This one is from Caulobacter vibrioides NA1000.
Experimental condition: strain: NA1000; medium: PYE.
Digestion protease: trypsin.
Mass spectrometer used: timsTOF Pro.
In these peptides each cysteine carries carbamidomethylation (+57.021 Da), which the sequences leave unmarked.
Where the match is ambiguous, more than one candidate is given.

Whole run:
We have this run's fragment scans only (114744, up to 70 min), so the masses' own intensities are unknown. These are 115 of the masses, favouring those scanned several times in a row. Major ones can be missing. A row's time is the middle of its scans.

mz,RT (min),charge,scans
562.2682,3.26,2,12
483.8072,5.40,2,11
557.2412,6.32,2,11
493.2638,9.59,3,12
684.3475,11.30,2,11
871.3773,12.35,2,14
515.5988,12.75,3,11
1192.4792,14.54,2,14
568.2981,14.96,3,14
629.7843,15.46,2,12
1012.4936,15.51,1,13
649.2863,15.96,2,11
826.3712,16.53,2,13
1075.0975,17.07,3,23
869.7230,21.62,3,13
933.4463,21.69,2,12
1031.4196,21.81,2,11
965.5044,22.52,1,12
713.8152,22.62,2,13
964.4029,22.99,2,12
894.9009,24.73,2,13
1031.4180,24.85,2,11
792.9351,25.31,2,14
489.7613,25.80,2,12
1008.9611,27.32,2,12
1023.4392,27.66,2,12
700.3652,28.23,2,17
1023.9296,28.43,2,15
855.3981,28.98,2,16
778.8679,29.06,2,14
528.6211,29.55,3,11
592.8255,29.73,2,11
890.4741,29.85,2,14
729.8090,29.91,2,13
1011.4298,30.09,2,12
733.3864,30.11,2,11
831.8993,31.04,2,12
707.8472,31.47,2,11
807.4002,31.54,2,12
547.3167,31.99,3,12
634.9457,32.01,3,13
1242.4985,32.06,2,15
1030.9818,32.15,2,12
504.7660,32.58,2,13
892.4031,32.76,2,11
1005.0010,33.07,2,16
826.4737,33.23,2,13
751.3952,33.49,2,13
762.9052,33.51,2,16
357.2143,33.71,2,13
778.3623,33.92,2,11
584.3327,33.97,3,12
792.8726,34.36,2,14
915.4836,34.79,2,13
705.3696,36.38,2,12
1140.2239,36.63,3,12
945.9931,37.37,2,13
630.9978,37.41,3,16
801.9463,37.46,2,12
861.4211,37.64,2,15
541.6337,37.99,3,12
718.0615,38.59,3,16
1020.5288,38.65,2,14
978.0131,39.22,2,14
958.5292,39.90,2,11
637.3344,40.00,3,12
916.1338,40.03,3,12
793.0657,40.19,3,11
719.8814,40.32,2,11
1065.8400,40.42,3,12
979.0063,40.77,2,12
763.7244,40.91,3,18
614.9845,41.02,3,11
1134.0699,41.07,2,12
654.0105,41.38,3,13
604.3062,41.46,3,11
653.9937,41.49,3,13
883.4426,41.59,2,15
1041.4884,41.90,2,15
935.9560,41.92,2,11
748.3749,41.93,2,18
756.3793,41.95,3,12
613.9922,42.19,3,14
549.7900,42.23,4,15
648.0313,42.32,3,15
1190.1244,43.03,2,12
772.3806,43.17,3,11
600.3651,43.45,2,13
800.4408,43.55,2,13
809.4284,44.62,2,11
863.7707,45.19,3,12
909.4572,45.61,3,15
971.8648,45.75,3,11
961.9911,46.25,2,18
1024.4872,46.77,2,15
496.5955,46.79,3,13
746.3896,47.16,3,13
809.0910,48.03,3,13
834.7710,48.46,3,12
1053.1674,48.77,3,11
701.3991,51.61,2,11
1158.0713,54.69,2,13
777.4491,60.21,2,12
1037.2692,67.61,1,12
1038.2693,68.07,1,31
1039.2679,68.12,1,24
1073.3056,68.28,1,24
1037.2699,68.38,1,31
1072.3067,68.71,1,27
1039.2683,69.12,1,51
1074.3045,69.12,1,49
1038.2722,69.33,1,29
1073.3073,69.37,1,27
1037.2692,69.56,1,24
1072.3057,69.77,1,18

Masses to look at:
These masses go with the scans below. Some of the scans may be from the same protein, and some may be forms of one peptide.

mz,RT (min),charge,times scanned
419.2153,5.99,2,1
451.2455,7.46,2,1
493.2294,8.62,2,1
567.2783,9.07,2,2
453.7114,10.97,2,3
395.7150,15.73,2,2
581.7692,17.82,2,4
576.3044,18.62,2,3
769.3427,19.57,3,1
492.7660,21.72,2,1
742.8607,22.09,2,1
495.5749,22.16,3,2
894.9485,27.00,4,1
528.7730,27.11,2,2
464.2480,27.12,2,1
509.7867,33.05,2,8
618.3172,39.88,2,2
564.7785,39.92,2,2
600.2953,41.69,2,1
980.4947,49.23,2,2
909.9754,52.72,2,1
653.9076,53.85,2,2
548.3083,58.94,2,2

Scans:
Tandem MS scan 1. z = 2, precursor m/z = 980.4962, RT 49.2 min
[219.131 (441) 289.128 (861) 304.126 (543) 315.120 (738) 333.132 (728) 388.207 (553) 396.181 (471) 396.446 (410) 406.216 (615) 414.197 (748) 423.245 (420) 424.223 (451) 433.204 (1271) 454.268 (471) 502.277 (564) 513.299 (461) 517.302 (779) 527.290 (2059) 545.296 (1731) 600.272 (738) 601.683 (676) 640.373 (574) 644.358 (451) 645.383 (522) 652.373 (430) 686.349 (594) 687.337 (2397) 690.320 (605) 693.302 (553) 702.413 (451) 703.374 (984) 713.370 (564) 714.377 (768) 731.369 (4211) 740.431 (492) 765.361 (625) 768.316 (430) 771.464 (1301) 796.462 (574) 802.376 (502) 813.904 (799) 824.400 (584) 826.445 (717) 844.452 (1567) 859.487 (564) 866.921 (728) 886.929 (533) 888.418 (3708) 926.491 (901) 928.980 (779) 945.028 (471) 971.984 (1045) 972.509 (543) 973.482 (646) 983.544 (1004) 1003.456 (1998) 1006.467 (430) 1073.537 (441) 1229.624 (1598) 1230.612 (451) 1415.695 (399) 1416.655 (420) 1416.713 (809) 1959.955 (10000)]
Candidate sequences:
  TSGSVLWLLDSNPETNAR: 90%
Labelled peaks: y6 = 687.337, y8 = 888.418, y9 = 1003.456, y11 = 1229.624, y12 = 1415.695, b6 = 545.296, b7 = 731.369, b8 = 844.452, b5-H2O = 414.197, b6-H2O = 527.290, b7-H2O = 713.370, b8-H2O = 826.445, a6 = 517.302, a7 = 703.374, parent-NH3++ = 971.984

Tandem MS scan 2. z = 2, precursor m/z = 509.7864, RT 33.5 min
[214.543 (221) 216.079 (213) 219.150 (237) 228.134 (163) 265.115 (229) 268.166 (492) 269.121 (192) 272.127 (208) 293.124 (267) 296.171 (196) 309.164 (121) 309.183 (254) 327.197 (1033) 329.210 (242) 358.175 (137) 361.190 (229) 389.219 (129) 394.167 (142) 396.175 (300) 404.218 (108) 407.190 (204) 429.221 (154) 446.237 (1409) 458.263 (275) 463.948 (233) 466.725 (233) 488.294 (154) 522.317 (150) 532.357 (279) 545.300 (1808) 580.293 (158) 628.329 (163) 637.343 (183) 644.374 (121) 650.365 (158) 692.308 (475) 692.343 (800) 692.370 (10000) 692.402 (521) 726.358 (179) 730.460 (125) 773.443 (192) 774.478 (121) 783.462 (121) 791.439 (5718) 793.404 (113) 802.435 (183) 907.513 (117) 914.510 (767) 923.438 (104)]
Candidate sequences:
  NLVFVAAER: 99%
Labelled peaks: y4 = 446.237, y5 = 545.300, y6 = 692.370, y7 = 791.439, b2 = 228.134, b6 = 644.374, y3-NH3 = 358.175, int FVAA = 389.219

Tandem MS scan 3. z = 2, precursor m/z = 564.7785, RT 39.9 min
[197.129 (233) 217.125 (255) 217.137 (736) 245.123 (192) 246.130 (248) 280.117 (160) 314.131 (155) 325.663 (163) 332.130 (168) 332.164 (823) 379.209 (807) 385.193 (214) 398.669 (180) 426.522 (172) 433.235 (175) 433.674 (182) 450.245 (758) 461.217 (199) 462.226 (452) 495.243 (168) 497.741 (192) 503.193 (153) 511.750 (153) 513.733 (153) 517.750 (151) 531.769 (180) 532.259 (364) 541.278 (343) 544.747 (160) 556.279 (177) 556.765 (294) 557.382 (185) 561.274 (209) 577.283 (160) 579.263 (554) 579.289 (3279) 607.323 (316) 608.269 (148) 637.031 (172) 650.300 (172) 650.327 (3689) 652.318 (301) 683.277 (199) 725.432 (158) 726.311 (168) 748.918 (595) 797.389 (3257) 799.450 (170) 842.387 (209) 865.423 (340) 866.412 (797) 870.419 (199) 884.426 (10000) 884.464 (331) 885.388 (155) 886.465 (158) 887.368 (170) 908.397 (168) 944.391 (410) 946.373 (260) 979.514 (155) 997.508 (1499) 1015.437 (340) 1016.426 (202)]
Candidate sequences:
  MLSFAEAGFR: 99%
Labelled peaks: y3 = 379.209, y4 = 450.245, y5 = 579.289, y6 = 650.327, y6++ = 325.663, y7 = 797.389, y8 = 884.426, y9 = 997.508, b3 = 332.164, y5-H2O = 561.274, y8-H2O = 866.412, b4-H2O = 461.217, b5-H2O = 532.259, a2 = 217.137
Probably mixed in: IAGGFMDFDR (2+), giving b6 = 577.283, y5 = 683.277, y7 = 887.368, y8 = 944.391

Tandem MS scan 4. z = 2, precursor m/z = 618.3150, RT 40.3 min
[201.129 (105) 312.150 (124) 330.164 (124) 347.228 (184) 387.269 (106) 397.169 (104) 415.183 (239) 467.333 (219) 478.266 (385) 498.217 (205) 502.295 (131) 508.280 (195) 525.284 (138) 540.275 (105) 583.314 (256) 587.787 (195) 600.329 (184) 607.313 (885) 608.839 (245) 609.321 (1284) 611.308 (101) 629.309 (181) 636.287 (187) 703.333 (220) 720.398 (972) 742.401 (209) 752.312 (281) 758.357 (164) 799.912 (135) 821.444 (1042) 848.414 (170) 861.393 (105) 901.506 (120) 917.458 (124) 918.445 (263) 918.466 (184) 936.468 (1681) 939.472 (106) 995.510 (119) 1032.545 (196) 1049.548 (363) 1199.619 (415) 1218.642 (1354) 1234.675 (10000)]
Candidate sequences:
  ADLDTLEMLSK: 99%
Labelled peaks: y3 = 347.228, y4 = 478.266, y5 = 607.313, y6 = 720.398, y7 = 821.444, y8 = 936.468, y9 = 1049.548, y9++ = 525.284, b4 = 415.183, b6 = 629.309, b7 = 758.357, y8-H2O = 918.466, y9-NH3 = 1032.545, b4-H2O = 397.169, b5-H2O = 498.217, b6-H2O = 611.308, int LDT = 330.164

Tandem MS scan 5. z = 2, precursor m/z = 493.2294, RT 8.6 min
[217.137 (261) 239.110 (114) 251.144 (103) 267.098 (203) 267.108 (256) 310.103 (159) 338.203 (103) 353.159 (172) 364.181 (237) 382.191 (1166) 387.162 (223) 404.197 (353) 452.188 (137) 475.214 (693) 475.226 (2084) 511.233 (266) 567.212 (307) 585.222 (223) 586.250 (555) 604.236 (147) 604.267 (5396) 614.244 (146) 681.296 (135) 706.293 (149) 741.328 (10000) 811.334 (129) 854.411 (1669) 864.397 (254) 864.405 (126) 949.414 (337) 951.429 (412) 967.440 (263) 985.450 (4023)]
Candidate sequences:
  MLHEANDR: 99%
Labelled peaks: y4 = 475.226, y5 = 604.267, y6 = 741.328, y7 = 854.411, b3 = 382.191, b4 = 511.233, b7 = 811.334, y3-NH3 = 387.162, b3-H2O = 364.181, a2 = 217.137, parent = 985.450, int HE = 267.108, int HEAN = 452.188

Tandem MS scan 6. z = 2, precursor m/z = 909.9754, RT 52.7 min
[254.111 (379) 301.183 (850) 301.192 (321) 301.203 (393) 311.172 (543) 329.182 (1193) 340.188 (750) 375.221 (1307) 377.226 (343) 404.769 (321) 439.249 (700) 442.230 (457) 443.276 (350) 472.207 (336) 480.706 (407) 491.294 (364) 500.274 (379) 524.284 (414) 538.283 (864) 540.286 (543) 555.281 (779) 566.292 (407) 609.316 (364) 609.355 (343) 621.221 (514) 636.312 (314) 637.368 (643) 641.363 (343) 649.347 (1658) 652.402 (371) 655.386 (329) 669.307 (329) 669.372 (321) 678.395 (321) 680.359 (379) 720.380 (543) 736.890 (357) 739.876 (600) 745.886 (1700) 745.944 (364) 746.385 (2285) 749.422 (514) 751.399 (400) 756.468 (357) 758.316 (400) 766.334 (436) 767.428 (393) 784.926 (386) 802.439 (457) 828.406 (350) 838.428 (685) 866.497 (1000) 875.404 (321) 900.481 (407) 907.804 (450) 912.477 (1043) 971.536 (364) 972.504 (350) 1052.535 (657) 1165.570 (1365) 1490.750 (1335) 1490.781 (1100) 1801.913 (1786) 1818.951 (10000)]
Candidate sequences:
  SAGLPELVVDSAAAYVEK: 99%
Labelled peaks: y3 = 375.221, y4 = 538.283, y5 = 609.316, y6 = 680.359, y7 = 751.399, y8 = 838.428, y10 = 1052.535, y14 = 1490.781, y14++ = 745.886, y15++ = 802.439, b4 = 329.182, b6 = 555.281, b8 = 767.428, b9 = 866.497, y14-H2O++ = 736.890, b4-H2O = 311.172, b8-H2O = 749.422, parent = 1818.951, int LPE = 340.188, y14++ 13C = 746.385

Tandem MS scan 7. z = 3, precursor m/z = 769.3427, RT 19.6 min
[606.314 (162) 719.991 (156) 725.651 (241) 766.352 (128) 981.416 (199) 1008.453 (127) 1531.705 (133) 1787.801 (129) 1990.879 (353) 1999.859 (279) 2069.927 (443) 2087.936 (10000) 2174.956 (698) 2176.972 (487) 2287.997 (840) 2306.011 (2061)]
Candidate sequences:
  MSPTTDAAASHEVDASESEAATK: 90%
Labelled peaks: y6 = 606.314, y10 = 1008.453, y15 = 1531.705, y15++ = 766.352, y20 = 1990.879, y21 = 2087.936, y22 = 2174.956, y21-H2O = 2069.927, parent = 2306.011

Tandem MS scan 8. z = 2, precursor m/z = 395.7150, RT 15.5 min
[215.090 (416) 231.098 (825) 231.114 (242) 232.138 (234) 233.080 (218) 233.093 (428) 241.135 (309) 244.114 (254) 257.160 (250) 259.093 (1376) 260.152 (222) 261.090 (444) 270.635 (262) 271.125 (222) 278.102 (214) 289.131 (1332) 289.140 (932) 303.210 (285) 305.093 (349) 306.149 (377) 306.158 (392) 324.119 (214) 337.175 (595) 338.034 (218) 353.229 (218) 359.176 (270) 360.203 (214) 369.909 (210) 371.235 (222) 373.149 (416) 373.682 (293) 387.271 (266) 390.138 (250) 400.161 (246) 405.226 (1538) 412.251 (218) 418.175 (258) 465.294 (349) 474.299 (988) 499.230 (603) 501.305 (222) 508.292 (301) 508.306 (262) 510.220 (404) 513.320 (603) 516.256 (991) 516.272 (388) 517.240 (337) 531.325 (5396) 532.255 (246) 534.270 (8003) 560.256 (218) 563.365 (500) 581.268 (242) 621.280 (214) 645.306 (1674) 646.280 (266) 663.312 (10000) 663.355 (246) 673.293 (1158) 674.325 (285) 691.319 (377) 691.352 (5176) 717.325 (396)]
Candidate sequences:
  VCGSLVR: 99%
Labelled peaks: y3 = 387.271, y4 = 474.299, y5 = 531.325, y6 = 691.352, b5 = 517.240, y2-NH3 = 257.160, y5-H2O = 513.320, y6-NH3 = 674.325, y6-H2O++ = 337.175, b5-H2O = 499.230, a3 = 289.131, int CGSL = 418.175

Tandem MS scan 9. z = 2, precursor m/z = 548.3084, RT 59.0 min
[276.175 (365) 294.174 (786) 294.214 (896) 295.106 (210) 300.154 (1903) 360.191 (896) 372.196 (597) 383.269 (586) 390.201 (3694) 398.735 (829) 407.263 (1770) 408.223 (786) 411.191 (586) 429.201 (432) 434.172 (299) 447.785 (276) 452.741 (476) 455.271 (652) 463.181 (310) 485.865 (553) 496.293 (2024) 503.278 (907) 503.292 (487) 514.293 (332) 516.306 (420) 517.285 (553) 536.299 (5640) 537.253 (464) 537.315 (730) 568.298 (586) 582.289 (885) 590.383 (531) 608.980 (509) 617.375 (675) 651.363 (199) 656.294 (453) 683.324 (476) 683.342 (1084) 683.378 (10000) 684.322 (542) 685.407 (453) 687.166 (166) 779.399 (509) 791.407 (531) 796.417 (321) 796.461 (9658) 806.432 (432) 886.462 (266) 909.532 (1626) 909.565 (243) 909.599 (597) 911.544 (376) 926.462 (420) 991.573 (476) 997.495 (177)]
Candidate sequences:
  DALLFEIFK: 99%
Labelled peaks: y3 = 407.263, y4 = 536.299, y5 = 683.378, y6 = 796.461, y6++ = 398.735, y7 = 909.532, y7++ = 455.271, b3 = 300.154, int LFE = 390.201

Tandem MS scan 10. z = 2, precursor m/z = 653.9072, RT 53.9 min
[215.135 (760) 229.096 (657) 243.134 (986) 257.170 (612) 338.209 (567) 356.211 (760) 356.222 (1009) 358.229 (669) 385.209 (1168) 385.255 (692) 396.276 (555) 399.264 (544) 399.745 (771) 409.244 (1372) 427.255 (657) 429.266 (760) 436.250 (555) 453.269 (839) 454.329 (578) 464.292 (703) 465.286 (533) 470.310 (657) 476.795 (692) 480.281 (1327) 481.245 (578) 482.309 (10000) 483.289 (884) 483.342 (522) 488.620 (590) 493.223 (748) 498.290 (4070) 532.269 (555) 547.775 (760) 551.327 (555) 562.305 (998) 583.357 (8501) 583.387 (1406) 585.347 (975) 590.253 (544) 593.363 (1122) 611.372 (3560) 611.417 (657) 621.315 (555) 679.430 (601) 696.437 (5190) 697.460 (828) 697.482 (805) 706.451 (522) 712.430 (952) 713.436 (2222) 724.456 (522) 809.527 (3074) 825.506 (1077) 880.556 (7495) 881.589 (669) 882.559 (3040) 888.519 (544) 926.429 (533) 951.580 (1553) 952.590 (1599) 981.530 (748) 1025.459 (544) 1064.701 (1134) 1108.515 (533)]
Candidate sequences:
  EILAALLTPPLR: 99%
Labelled peaks: y3 = 385.255, y4 = 482.309, y5 = 583.357, y6 = 696.437, y7 = 809.527, y8 = 880.556, y9 = 951.580, y10 = 1064.701, b2 = 243.134, b3 = 356.222, b4 = 427.255, b5 = 498.290, b6 = 611.372, b7 = 724.456, b8 = 825.506, y4-NH3 = 465.286, b3-H2O = 338.209, b4-H2O = 409.244, b5-H2O = 480.281, b6-H2O = 593.363, b7-H2O = 706.451, y9 13C = 952.590

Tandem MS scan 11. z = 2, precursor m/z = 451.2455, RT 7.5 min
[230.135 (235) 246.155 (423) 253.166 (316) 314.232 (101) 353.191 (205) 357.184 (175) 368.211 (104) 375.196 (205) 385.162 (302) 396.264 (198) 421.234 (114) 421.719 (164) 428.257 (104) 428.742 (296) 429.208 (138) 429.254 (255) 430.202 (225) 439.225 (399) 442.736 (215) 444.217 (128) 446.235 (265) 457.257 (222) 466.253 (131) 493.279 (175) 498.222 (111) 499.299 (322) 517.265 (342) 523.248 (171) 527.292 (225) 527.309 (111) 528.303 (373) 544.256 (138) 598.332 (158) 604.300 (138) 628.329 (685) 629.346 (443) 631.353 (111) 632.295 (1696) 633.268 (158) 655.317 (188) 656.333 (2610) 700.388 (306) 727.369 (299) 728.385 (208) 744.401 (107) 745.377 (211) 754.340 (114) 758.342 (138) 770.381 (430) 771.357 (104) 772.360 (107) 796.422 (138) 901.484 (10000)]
Candidate sequences:
  LRDAAEAR: 99%
Labelled peaks: y2 = 246.155, y3 = 375.196, y4 = 446.235, y5 = 517.265, y6 = 632.295, b5 = 527.292, b6 = 656.333, b7 = 727.369, y3-H2O = 357.184, y4-NH3 = 429.208, y7-H2O = 770.381, y7-NH3 = 771.357, b2-NH3 = 253.166, b4-NH3 = 439.225, a5 = 499.299, parent-NH3++ = 442.736, parent = 901.484

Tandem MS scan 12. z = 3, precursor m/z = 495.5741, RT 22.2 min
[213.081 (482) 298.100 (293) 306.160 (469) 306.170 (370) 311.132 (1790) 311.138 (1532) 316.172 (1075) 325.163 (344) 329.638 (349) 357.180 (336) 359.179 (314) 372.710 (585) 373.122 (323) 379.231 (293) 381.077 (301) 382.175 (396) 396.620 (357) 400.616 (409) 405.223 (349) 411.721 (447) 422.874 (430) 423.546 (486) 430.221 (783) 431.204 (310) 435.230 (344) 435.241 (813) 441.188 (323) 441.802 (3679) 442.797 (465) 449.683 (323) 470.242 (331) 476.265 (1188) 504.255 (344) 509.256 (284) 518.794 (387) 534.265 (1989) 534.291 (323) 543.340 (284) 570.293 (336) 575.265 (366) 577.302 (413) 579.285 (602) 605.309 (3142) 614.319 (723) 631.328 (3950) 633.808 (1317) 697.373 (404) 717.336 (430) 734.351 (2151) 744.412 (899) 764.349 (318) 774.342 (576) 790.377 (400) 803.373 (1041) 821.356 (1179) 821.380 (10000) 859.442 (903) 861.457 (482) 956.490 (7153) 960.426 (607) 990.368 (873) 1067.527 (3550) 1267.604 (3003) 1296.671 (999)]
Candidate sequences:
  EAQAEPDLHGVYR: 90%
Labelled peaks: y5 = 631.328, y5++ = 316.172, y6 = 744.412, y6++ = 372.710, y7 = 859.442, y7++ = 430.221, y8 = 956.490, y9-H2O = 1067.527, y9-H2O++ = 534.265, y11-NH3 = 1267.604, y11-H2O++ = 633.808
Probably mixed in: GISEEAVMR (2+), giving y2 = 306.160, y4 = 476.265, y5 = 605.309, y6 = 734.351, y7 = 821.380

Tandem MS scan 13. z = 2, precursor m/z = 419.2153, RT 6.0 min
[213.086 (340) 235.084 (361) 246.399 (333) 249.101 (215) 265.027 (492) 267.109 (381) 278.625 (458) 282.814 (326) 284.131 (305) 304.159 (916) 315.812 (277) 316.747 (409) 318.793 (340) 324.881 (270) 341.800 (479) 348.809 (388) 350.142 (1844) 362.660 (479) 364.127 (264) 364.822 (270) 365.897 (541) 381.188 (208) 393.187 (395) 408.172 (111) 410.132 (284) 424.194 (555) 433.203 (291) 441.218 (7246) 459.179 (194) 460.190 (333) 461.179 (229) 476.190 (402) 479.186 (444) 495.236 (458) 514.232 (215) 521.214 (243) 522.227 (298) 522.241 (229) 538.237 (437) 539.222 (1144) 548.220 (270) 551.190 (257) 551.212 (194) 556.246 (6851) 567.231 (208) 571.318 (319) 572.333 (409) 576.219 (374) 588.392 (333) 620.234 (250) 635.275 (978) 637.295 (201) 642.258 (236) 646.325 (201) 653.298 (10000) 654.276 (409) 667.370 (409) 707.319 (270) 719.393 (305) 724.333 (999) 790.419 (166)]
Candidate sequences:
  LAPDHER: 99%
Labelled peaks: y2 = 304.159, y3 = 441.218, y4 = 556.246, y4++ = 278.625, y5 = 653.298, y6 = 724.333, y3-NH3 = 424.194, y4-H2O = 538.237, y4-NH3 = 539.222, int PD = 213.086, int HE = 267.109, int PDH = 350.142, int PDHE = 479.186

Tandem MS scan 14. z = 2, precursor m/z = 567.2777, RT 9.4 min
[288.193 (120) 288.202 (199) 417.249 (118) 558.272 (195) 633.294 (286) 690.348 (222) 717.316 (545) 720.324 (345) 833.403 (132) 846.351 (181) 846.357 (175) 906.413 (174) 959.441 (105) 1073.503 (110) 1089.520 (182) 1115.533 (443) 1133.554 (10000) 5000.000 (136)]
Candidate sequences:
  ARSEGTDEIR: 90%
Labelled peaks: y2 = 288.202, y3 = 417.249, y6 = 690.348, y8 = 906.413, b7 = 717.316, b8 = 846.357, b9 = 959.441, parent-H2O++ = 558.272, parent = 1133.554

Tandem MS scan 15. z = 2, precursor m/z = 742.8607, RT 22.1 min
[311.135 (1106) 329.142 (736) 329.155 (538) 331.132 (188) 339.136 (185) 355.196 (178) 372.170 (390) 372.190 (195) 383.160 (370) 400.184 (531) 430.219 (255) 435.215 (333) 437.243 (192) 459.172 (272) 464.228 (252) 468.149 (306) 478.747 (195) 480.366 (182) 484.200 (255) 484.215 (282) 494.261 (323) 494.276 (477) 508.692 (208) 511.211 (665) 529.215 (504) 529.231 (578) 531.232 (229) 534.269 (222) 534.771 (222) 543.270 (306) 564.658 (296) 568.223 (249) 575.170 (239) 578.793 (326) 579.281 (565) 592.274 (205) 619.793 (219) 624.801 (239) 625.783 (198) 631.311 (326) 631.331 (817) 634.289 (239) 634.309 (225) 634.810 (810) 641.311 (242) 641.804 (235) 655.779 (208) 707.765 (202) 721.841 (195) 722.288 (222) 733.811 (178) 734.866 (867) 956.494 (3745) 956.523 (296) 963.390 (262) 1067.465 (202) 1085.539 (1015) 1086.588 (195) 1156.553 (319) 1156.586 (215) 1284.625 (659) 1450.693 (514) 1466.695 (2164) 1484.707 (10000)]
Same neutral mass as scan 12, at another charge and at about the same time. The peaks in common include scan 12's y5, y7++ and y8.
Candidate sequences:
  EAQAEPDLHGVYR: 99%
Labelled peaks: y3 = 437.243, y4 = 494.276, y5 = 631.331, y7++ = 430.219, y8 = 956.494, y8++ = 478.747, y9 = 1085.539, y9++ = 543.270, y10 = 1156.586, y10++ = 578.793, y11 = 1284.625, b3 = 329.142, b4 = 400.184, b5 = 529.231, y9-H2O++ = 534.269, y11-NH3++ = 634.309, b3-H2O = 311.135, b4-NH3 = 383.160, b5-H2O = 511.211, a4 = 372.190, parent = 1484.707, y9-H2O++ 13C = 534.771

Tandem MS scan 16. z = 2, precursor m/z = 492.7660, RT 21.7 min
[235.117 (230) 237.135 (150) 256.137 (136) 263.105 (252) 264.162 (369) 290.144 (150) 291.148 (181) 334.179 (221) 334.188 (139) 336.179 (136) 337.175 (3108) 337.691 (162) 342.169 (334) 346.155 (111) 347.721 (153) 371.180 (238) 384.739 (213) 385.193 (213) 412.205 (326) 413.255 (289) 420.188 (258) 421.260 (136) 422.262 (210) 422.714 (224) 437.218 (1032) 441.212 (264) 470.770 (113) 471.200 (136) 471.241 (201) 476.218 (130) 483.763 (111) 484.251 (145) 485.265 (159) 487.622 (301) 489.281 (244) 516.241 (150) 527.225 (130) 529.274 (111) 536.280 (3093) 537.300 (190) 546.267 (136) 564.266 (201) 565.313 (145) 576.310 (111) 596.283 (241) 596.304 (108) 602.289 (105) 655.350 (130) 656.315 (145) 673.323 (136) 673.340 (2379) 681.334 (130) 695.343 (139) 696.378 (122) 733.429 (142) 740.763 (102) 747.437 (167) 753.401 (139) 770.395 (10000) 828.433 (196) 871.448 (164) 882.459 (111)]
Candidate sequences:
  ITPHVFDR: 99%
Labelled peaks: y2 = 290.144, y3 = 437.218, y4 = 536.280, y5 = 673.340, y5++ = 337.175, y6 = 770.395, y7 = 871.448, y3-NH3 = 420.188, y5-NH3 = 656.315, parent-H2O++ = 483.763, parent-NH3++ = 484.251, int PH = 235.117, int HV = 237.135, int FD = 263.105, int PHV = 334.188, int PHVFD = 596.283

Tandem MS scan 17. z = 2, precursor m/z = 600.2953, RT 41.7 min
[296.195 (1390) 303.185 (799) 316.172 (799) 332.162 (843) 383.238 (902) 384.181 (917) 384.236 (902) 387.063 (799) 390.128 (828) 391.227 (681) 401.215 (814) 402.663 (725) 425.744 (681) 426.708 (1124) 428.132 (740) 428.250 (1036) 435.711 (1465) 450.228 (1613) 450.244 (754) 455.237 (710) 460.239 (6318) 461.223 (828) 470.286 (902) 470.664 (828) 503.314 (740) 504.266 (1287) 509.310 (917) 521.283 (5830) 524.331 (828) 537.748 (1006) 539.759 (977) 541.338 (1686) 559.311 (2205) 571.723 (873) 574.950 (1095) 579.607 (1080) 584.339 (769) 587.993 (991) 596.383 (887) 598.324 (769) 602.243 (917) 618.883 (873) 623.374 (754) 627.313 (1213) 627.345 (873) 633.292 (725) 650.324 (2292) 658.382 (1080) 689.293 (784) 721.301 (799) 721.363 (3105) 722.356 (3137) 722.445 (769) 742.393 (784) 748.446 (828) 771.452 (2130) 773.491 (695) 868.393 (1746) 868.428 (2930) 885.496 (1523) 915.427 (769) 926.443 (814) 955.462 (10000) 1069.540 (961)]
Compared with scan 3, this peptide measures about 71.03 Da heavier. The peaks in common include scan 3's b3. Moved by the same mass: that scan's y3 to 450.244 (y4 here), y4 to 521.283 (y5 here), y5 to 650.324 (y6 here), y6 to 721.363 (y7 here), y7 to 868.428 (y8 here).
Candidate sequences:
  MLSFAEAGFRA: 99%
Labelled peaks: y4 = 450.244, y5 = 521.283, y6 = 650.324, y7 = 721.363, y8 = 868.428, y9 = 955.462, b3 = 332.162, y6-NH3 = 633.292, b4-H2O = 461.223
Probably mixed in: LSLNIVVPTDK (2+), giving b4 = 428.250, y4 = 460.239, y5 = 559.311, y8 = 885.496

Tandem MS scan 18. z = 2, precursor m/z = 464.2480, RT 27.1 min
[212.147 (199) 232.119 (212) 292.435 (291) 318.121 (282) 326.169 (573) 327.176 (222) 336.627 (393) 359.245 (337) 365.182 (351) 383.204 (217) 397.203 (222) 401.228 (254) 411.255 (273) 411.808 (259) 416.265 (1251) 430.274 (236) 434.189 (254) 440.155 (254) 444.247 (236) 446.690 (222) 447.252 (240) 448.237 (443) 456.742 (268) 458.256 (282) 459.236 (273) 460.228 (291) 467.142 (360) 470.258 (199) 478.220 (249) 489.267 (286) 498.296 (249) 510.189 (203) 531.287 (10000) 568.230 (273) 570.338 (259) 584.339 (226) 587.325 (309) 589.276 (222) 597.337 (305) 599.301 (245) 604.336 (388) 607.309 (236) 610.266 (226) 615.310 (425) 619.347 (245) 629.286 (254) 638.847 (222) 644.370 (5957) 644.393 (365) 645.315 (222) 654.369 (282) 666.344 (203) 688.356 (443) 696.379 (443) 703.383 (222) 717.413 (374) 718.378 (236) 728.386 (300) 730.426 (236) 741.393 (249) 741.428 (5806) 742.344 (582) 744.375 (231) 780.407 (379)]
Candidate sequences:
  DAPIDLAGR: 90%
Labelled peaks: y4 = 416.265, y5 = 531.287, y6 = 644.370, y7 = 741.428, b4 = 397.203, b6-H2O = 607.309, int PID = 326.169

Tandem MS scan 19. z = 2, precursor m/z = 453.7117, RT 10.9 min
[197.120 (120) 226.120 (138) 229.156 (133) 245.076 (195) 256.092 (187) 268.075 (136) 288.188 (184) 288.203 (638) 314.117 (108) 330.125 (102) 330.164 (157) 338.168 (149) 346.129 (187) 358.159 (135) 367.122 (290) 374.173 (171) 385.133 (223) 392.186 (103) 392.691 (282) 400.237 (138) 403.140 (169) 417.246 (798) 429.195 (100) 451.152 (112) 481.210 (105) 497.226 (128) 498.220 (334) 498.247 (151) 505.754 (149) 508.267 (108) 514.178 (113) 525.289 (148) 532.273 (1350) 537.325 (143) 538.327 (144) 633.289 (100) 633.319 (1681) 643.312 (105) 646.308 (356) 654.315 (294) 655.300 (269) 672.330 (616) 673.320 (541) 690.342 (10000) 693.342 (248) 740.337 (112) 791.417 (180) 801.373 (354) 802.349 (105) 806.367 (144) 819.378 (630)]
Against scan 14, the neutral mass is about 227.13 Da lighter. Recurring here: scan 14's y2, y3 and y6.
Candidate sequences:
  SEGTDEIR: 99%
Labelled peaks: y2 = 288.203, y3 = 417.246, y4 = 532.273, y5 = 633.319, y6 = 690.342, y7 = 819.378, y6-H2O = 672.330, y6-NH3 = 673.320, y7-H2O = 801.373, y7-NH3 = 802.349, b3-H2O = 256.092, int DE = 245.076, int DEI = 358.159

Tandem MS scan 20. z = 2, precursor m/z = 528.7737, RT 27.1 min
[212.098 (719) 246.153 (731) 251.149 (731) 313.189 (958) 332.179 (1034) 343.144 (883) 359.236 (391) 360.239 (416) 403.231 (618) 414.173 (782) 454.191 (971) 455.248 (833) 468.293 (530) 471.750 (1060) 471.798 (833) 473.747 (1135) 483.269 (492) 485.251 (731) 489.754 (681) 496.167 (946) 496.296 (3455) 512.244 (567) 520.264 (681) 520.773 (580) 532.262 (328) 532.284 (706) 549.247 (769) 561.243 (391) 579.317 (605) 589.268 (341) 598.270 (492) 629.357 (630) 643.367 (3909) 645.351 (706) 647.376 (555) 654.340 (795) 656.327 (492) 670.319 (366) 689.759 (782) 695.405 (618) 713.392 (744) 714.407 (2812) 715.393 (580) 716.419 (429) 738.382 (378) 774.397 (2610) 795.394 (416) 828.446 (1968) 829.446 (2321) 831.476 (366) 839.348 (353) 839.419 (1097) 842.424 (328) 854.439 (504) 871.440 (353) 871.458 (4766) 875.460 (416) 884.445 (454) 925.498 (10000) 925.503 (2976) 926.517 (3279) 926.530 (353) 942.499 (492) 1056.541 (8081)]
Candidate sequences:
  MPNAFHLAR: 99%
Labelled peaks: y2 = 246.153, y3 = 359.236, y4 = 496.296, y5 = 643.367, y6 = 714.407, y7 = 828.446, y8 = 925.498, b3 = 343.144, b4 = 414.173, b5 = 561.243, parent-NH3++ = 520.264, parent = 1056.541

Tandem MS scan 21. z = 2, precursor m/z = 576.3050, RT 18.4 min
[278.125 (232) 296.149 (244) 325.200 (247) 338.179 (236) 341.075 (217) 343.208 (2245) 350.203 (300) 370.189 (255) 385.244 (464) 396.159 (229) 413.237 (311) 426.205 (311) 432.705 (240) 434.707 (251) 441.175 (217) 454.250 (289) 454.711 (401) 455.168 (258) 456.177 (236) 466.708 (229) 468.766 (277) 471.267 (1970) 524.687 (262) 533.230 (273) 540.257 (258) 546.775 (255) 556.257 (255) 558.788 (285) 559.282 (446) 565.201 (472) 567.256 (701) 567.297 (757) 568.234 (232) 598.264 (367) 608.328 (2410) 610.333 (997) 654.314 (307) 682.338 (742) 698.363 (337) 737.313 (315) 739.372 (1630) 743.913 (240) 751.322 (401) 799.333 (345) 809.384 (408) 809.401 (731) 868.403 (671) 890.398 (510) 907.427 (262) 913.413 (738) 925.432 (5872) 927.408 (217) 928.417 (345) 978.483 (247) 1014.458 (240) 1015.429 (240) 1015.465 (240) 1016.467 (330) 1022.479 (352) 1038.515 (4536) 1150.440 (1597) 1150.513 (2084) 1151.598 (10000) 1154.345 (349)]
Candidate sequences:
  LLGEMHQPAR: 99%
Labelled peaks: y3 = 343.208, y4 = 471.267, y5 = 608.328, y6 = 739.372, y6++ = 370.189, y7 = 868.403, y7++ = 434.707, y8 = 925.432, y9 = 1038.515, b4 = 413.237, b7 = 809.401, y3-H2O = 325.200, y5-NH3++ = 296.149, y8-H2O = 907.427, y8-NH3++ = 454.711, a4 = 385.244, parent-H2O++ = 567.297, parent = 1151.598, int GEMH = 455.168

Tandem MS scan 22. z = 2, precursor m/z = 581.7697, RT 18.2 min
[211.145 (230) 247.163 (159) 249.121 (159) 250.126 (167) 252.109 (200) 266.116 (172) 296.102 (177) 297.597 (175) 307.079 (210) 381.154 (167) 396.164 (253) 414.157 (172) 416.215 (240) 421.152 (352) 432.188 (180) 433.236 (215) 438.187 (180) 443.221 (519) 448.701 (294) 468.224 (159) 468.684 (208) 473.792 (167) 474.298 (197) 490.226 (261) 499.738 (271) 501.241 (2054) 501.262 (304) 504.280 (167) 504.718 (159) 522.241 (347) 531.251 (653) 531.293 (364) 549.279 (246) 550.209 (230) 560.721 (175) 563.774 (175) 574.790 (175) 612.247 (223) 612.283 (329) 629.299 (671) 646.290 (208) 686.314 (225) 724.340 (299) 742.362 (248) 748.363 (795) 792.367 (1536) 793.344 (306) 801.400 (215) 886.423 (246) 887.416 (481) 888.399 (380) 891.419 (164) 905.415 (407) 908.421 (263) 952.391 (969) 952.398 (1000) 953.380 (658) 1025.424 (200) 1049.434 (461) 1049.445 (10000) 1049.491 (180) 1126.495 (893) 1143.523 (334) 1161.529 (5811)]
Candidate sequences:
  IPCYQPNDR: 99%
Labelled peaks: y4 = 501.241, y5 = 629.299, y6 = 792.367, y7 = 952.391, y8 = 1049.445, b2 = 211.145, int PCY = 421.152

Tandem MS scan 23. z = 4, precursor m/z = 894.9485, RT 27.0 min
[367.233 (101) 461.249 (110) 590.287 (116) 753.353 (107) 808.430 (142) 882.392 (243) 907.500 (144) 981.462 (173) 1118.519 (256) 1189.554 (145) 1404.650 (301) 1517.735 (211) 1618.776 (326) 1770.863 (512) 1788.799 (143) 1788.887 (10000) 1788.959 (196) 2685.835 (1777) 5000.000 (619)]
Candidate sequences:
  LADLFLDTTPYGAHTTASDALWMAVPVLTWSGR: 50%
  LDGLTLTAAGFTNLTRDHLDYHPDMEAYRAAK: 15%
Labelled peaks under the best match: b17 = 1788.887, b17-H2O = 1770.863, int AVPV = 367.233

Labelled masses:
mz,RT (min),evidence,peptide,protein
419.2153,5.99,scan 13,LAPDHER,TetR-family transcriptional regulator (A0A0H3C9Q1)
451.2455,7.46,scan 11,LRDAAEAR,protein O-GlcNAc transferase (A0A0H3C799)
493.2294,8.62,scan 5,MLHEANDR,TetR-family transcriptional regulator (A0A0H3C9Q1)
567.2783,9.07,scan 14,ARSEGTDEIR,TetR-family transcriptional regulator (A0A0H3C9Q1)
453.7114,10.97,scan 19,SEGTDEIR,TetR-family transcriptional regulator (A0A0H3C9Q1)
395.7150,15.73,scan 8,VCGSLVR,protein O-GlcNAc transferase (A0A0H3C799)
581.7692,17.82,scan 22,IPCYQPNDR,protein O-GlcNAc transferase (A0A0H3C799)
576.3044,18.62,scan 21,LLGEMHQPAR,protein O-GlcNAc transferase (A0A0H3C799)
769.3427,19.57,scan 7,MSPTTDAAASHEVDASESEAATK,TetR-family transcriptional regulator (A0A0H3C9Q1)
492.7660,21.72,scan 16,ITPHVFDR,protein O-GlcNAc transferase (A0A0H3C799)
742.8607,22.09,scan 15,EAQAEPDLHGVYR,protein O-GlcNAc transferase (A0A0H3C799)
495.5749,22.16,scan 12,EAQAEPDLHGVYR,protein O-GlcNAc transferase (A0A0H3C799)
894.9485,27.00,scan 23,LADLFLDTTPYGAHTTASDALWMAVPVLTWSGR (only a guess),"protein O-GlcNAc transferase (A0A0H3C799), if the peptide is right"
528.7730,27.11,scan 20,MPNAFHLAR,protein O-GlcNAc transferase (A0A0H3C799)
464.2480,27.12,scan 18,DAPIDLAGR,protein O-GlcNAc transferase (A0A0H3C799)
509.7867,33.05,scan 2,NLVFVAAER,TetR-family transcriptional regulator (A0A0H3C9Q1)
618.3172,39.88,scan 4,ADLDTLEMLSK,protein O-GlcNAc transferase (A0A0H3C799)
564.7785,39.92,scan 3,MLSFAEAGFR,TetR-family transcriptional regulator (A0A0H3C9Q1)
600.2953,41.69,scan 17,MLSFAEAGFRA,TetR-family transcriptional regulator (A0A0H3C9Q1)
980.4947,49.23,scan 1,TSGSVLWLLDSNPETNAR,protein O-GlcNAc transferase (A0A0H3C799)
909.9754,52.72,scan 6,SAGLPELVVDSAAAYVEK,protein O-GlcNAc transferase (A0A0H3C799)
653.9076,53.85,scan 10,EILAALLTPPLR,TetR-family transcriptional regulator (A0A0H3C9Q1)
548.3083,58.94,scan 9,DALLFEIFK,TetR-family transcriptional regulator (A0A0H3C9Q1)

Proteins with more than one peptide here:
- Scans 1, 4, 6, 8, 11, 12, 15, 16, 18, 20, 21 and 22: 11 peptides of protein O-GlcNAc transferase (CCNA_01164, A0A0H3C799). These scans cover residues 2-12, 142-151, 241-249, 393-401, 433-440, 448-473, 486-494, 535-559 and 636-648 of its 672 residues. Scan 23 may belong here too.
- Scans 2, 3, 5, 7, 9, 10, 13, 14, 17 and 19: 10 peptides of TetR-family transcriptional regulator (CCNA_02161, A0A0H3C9Q1). These scans cover residues 1-32, 66-74, 87-94, 103-114, 116-122, 132-141 and 212-222 of its 222 residues.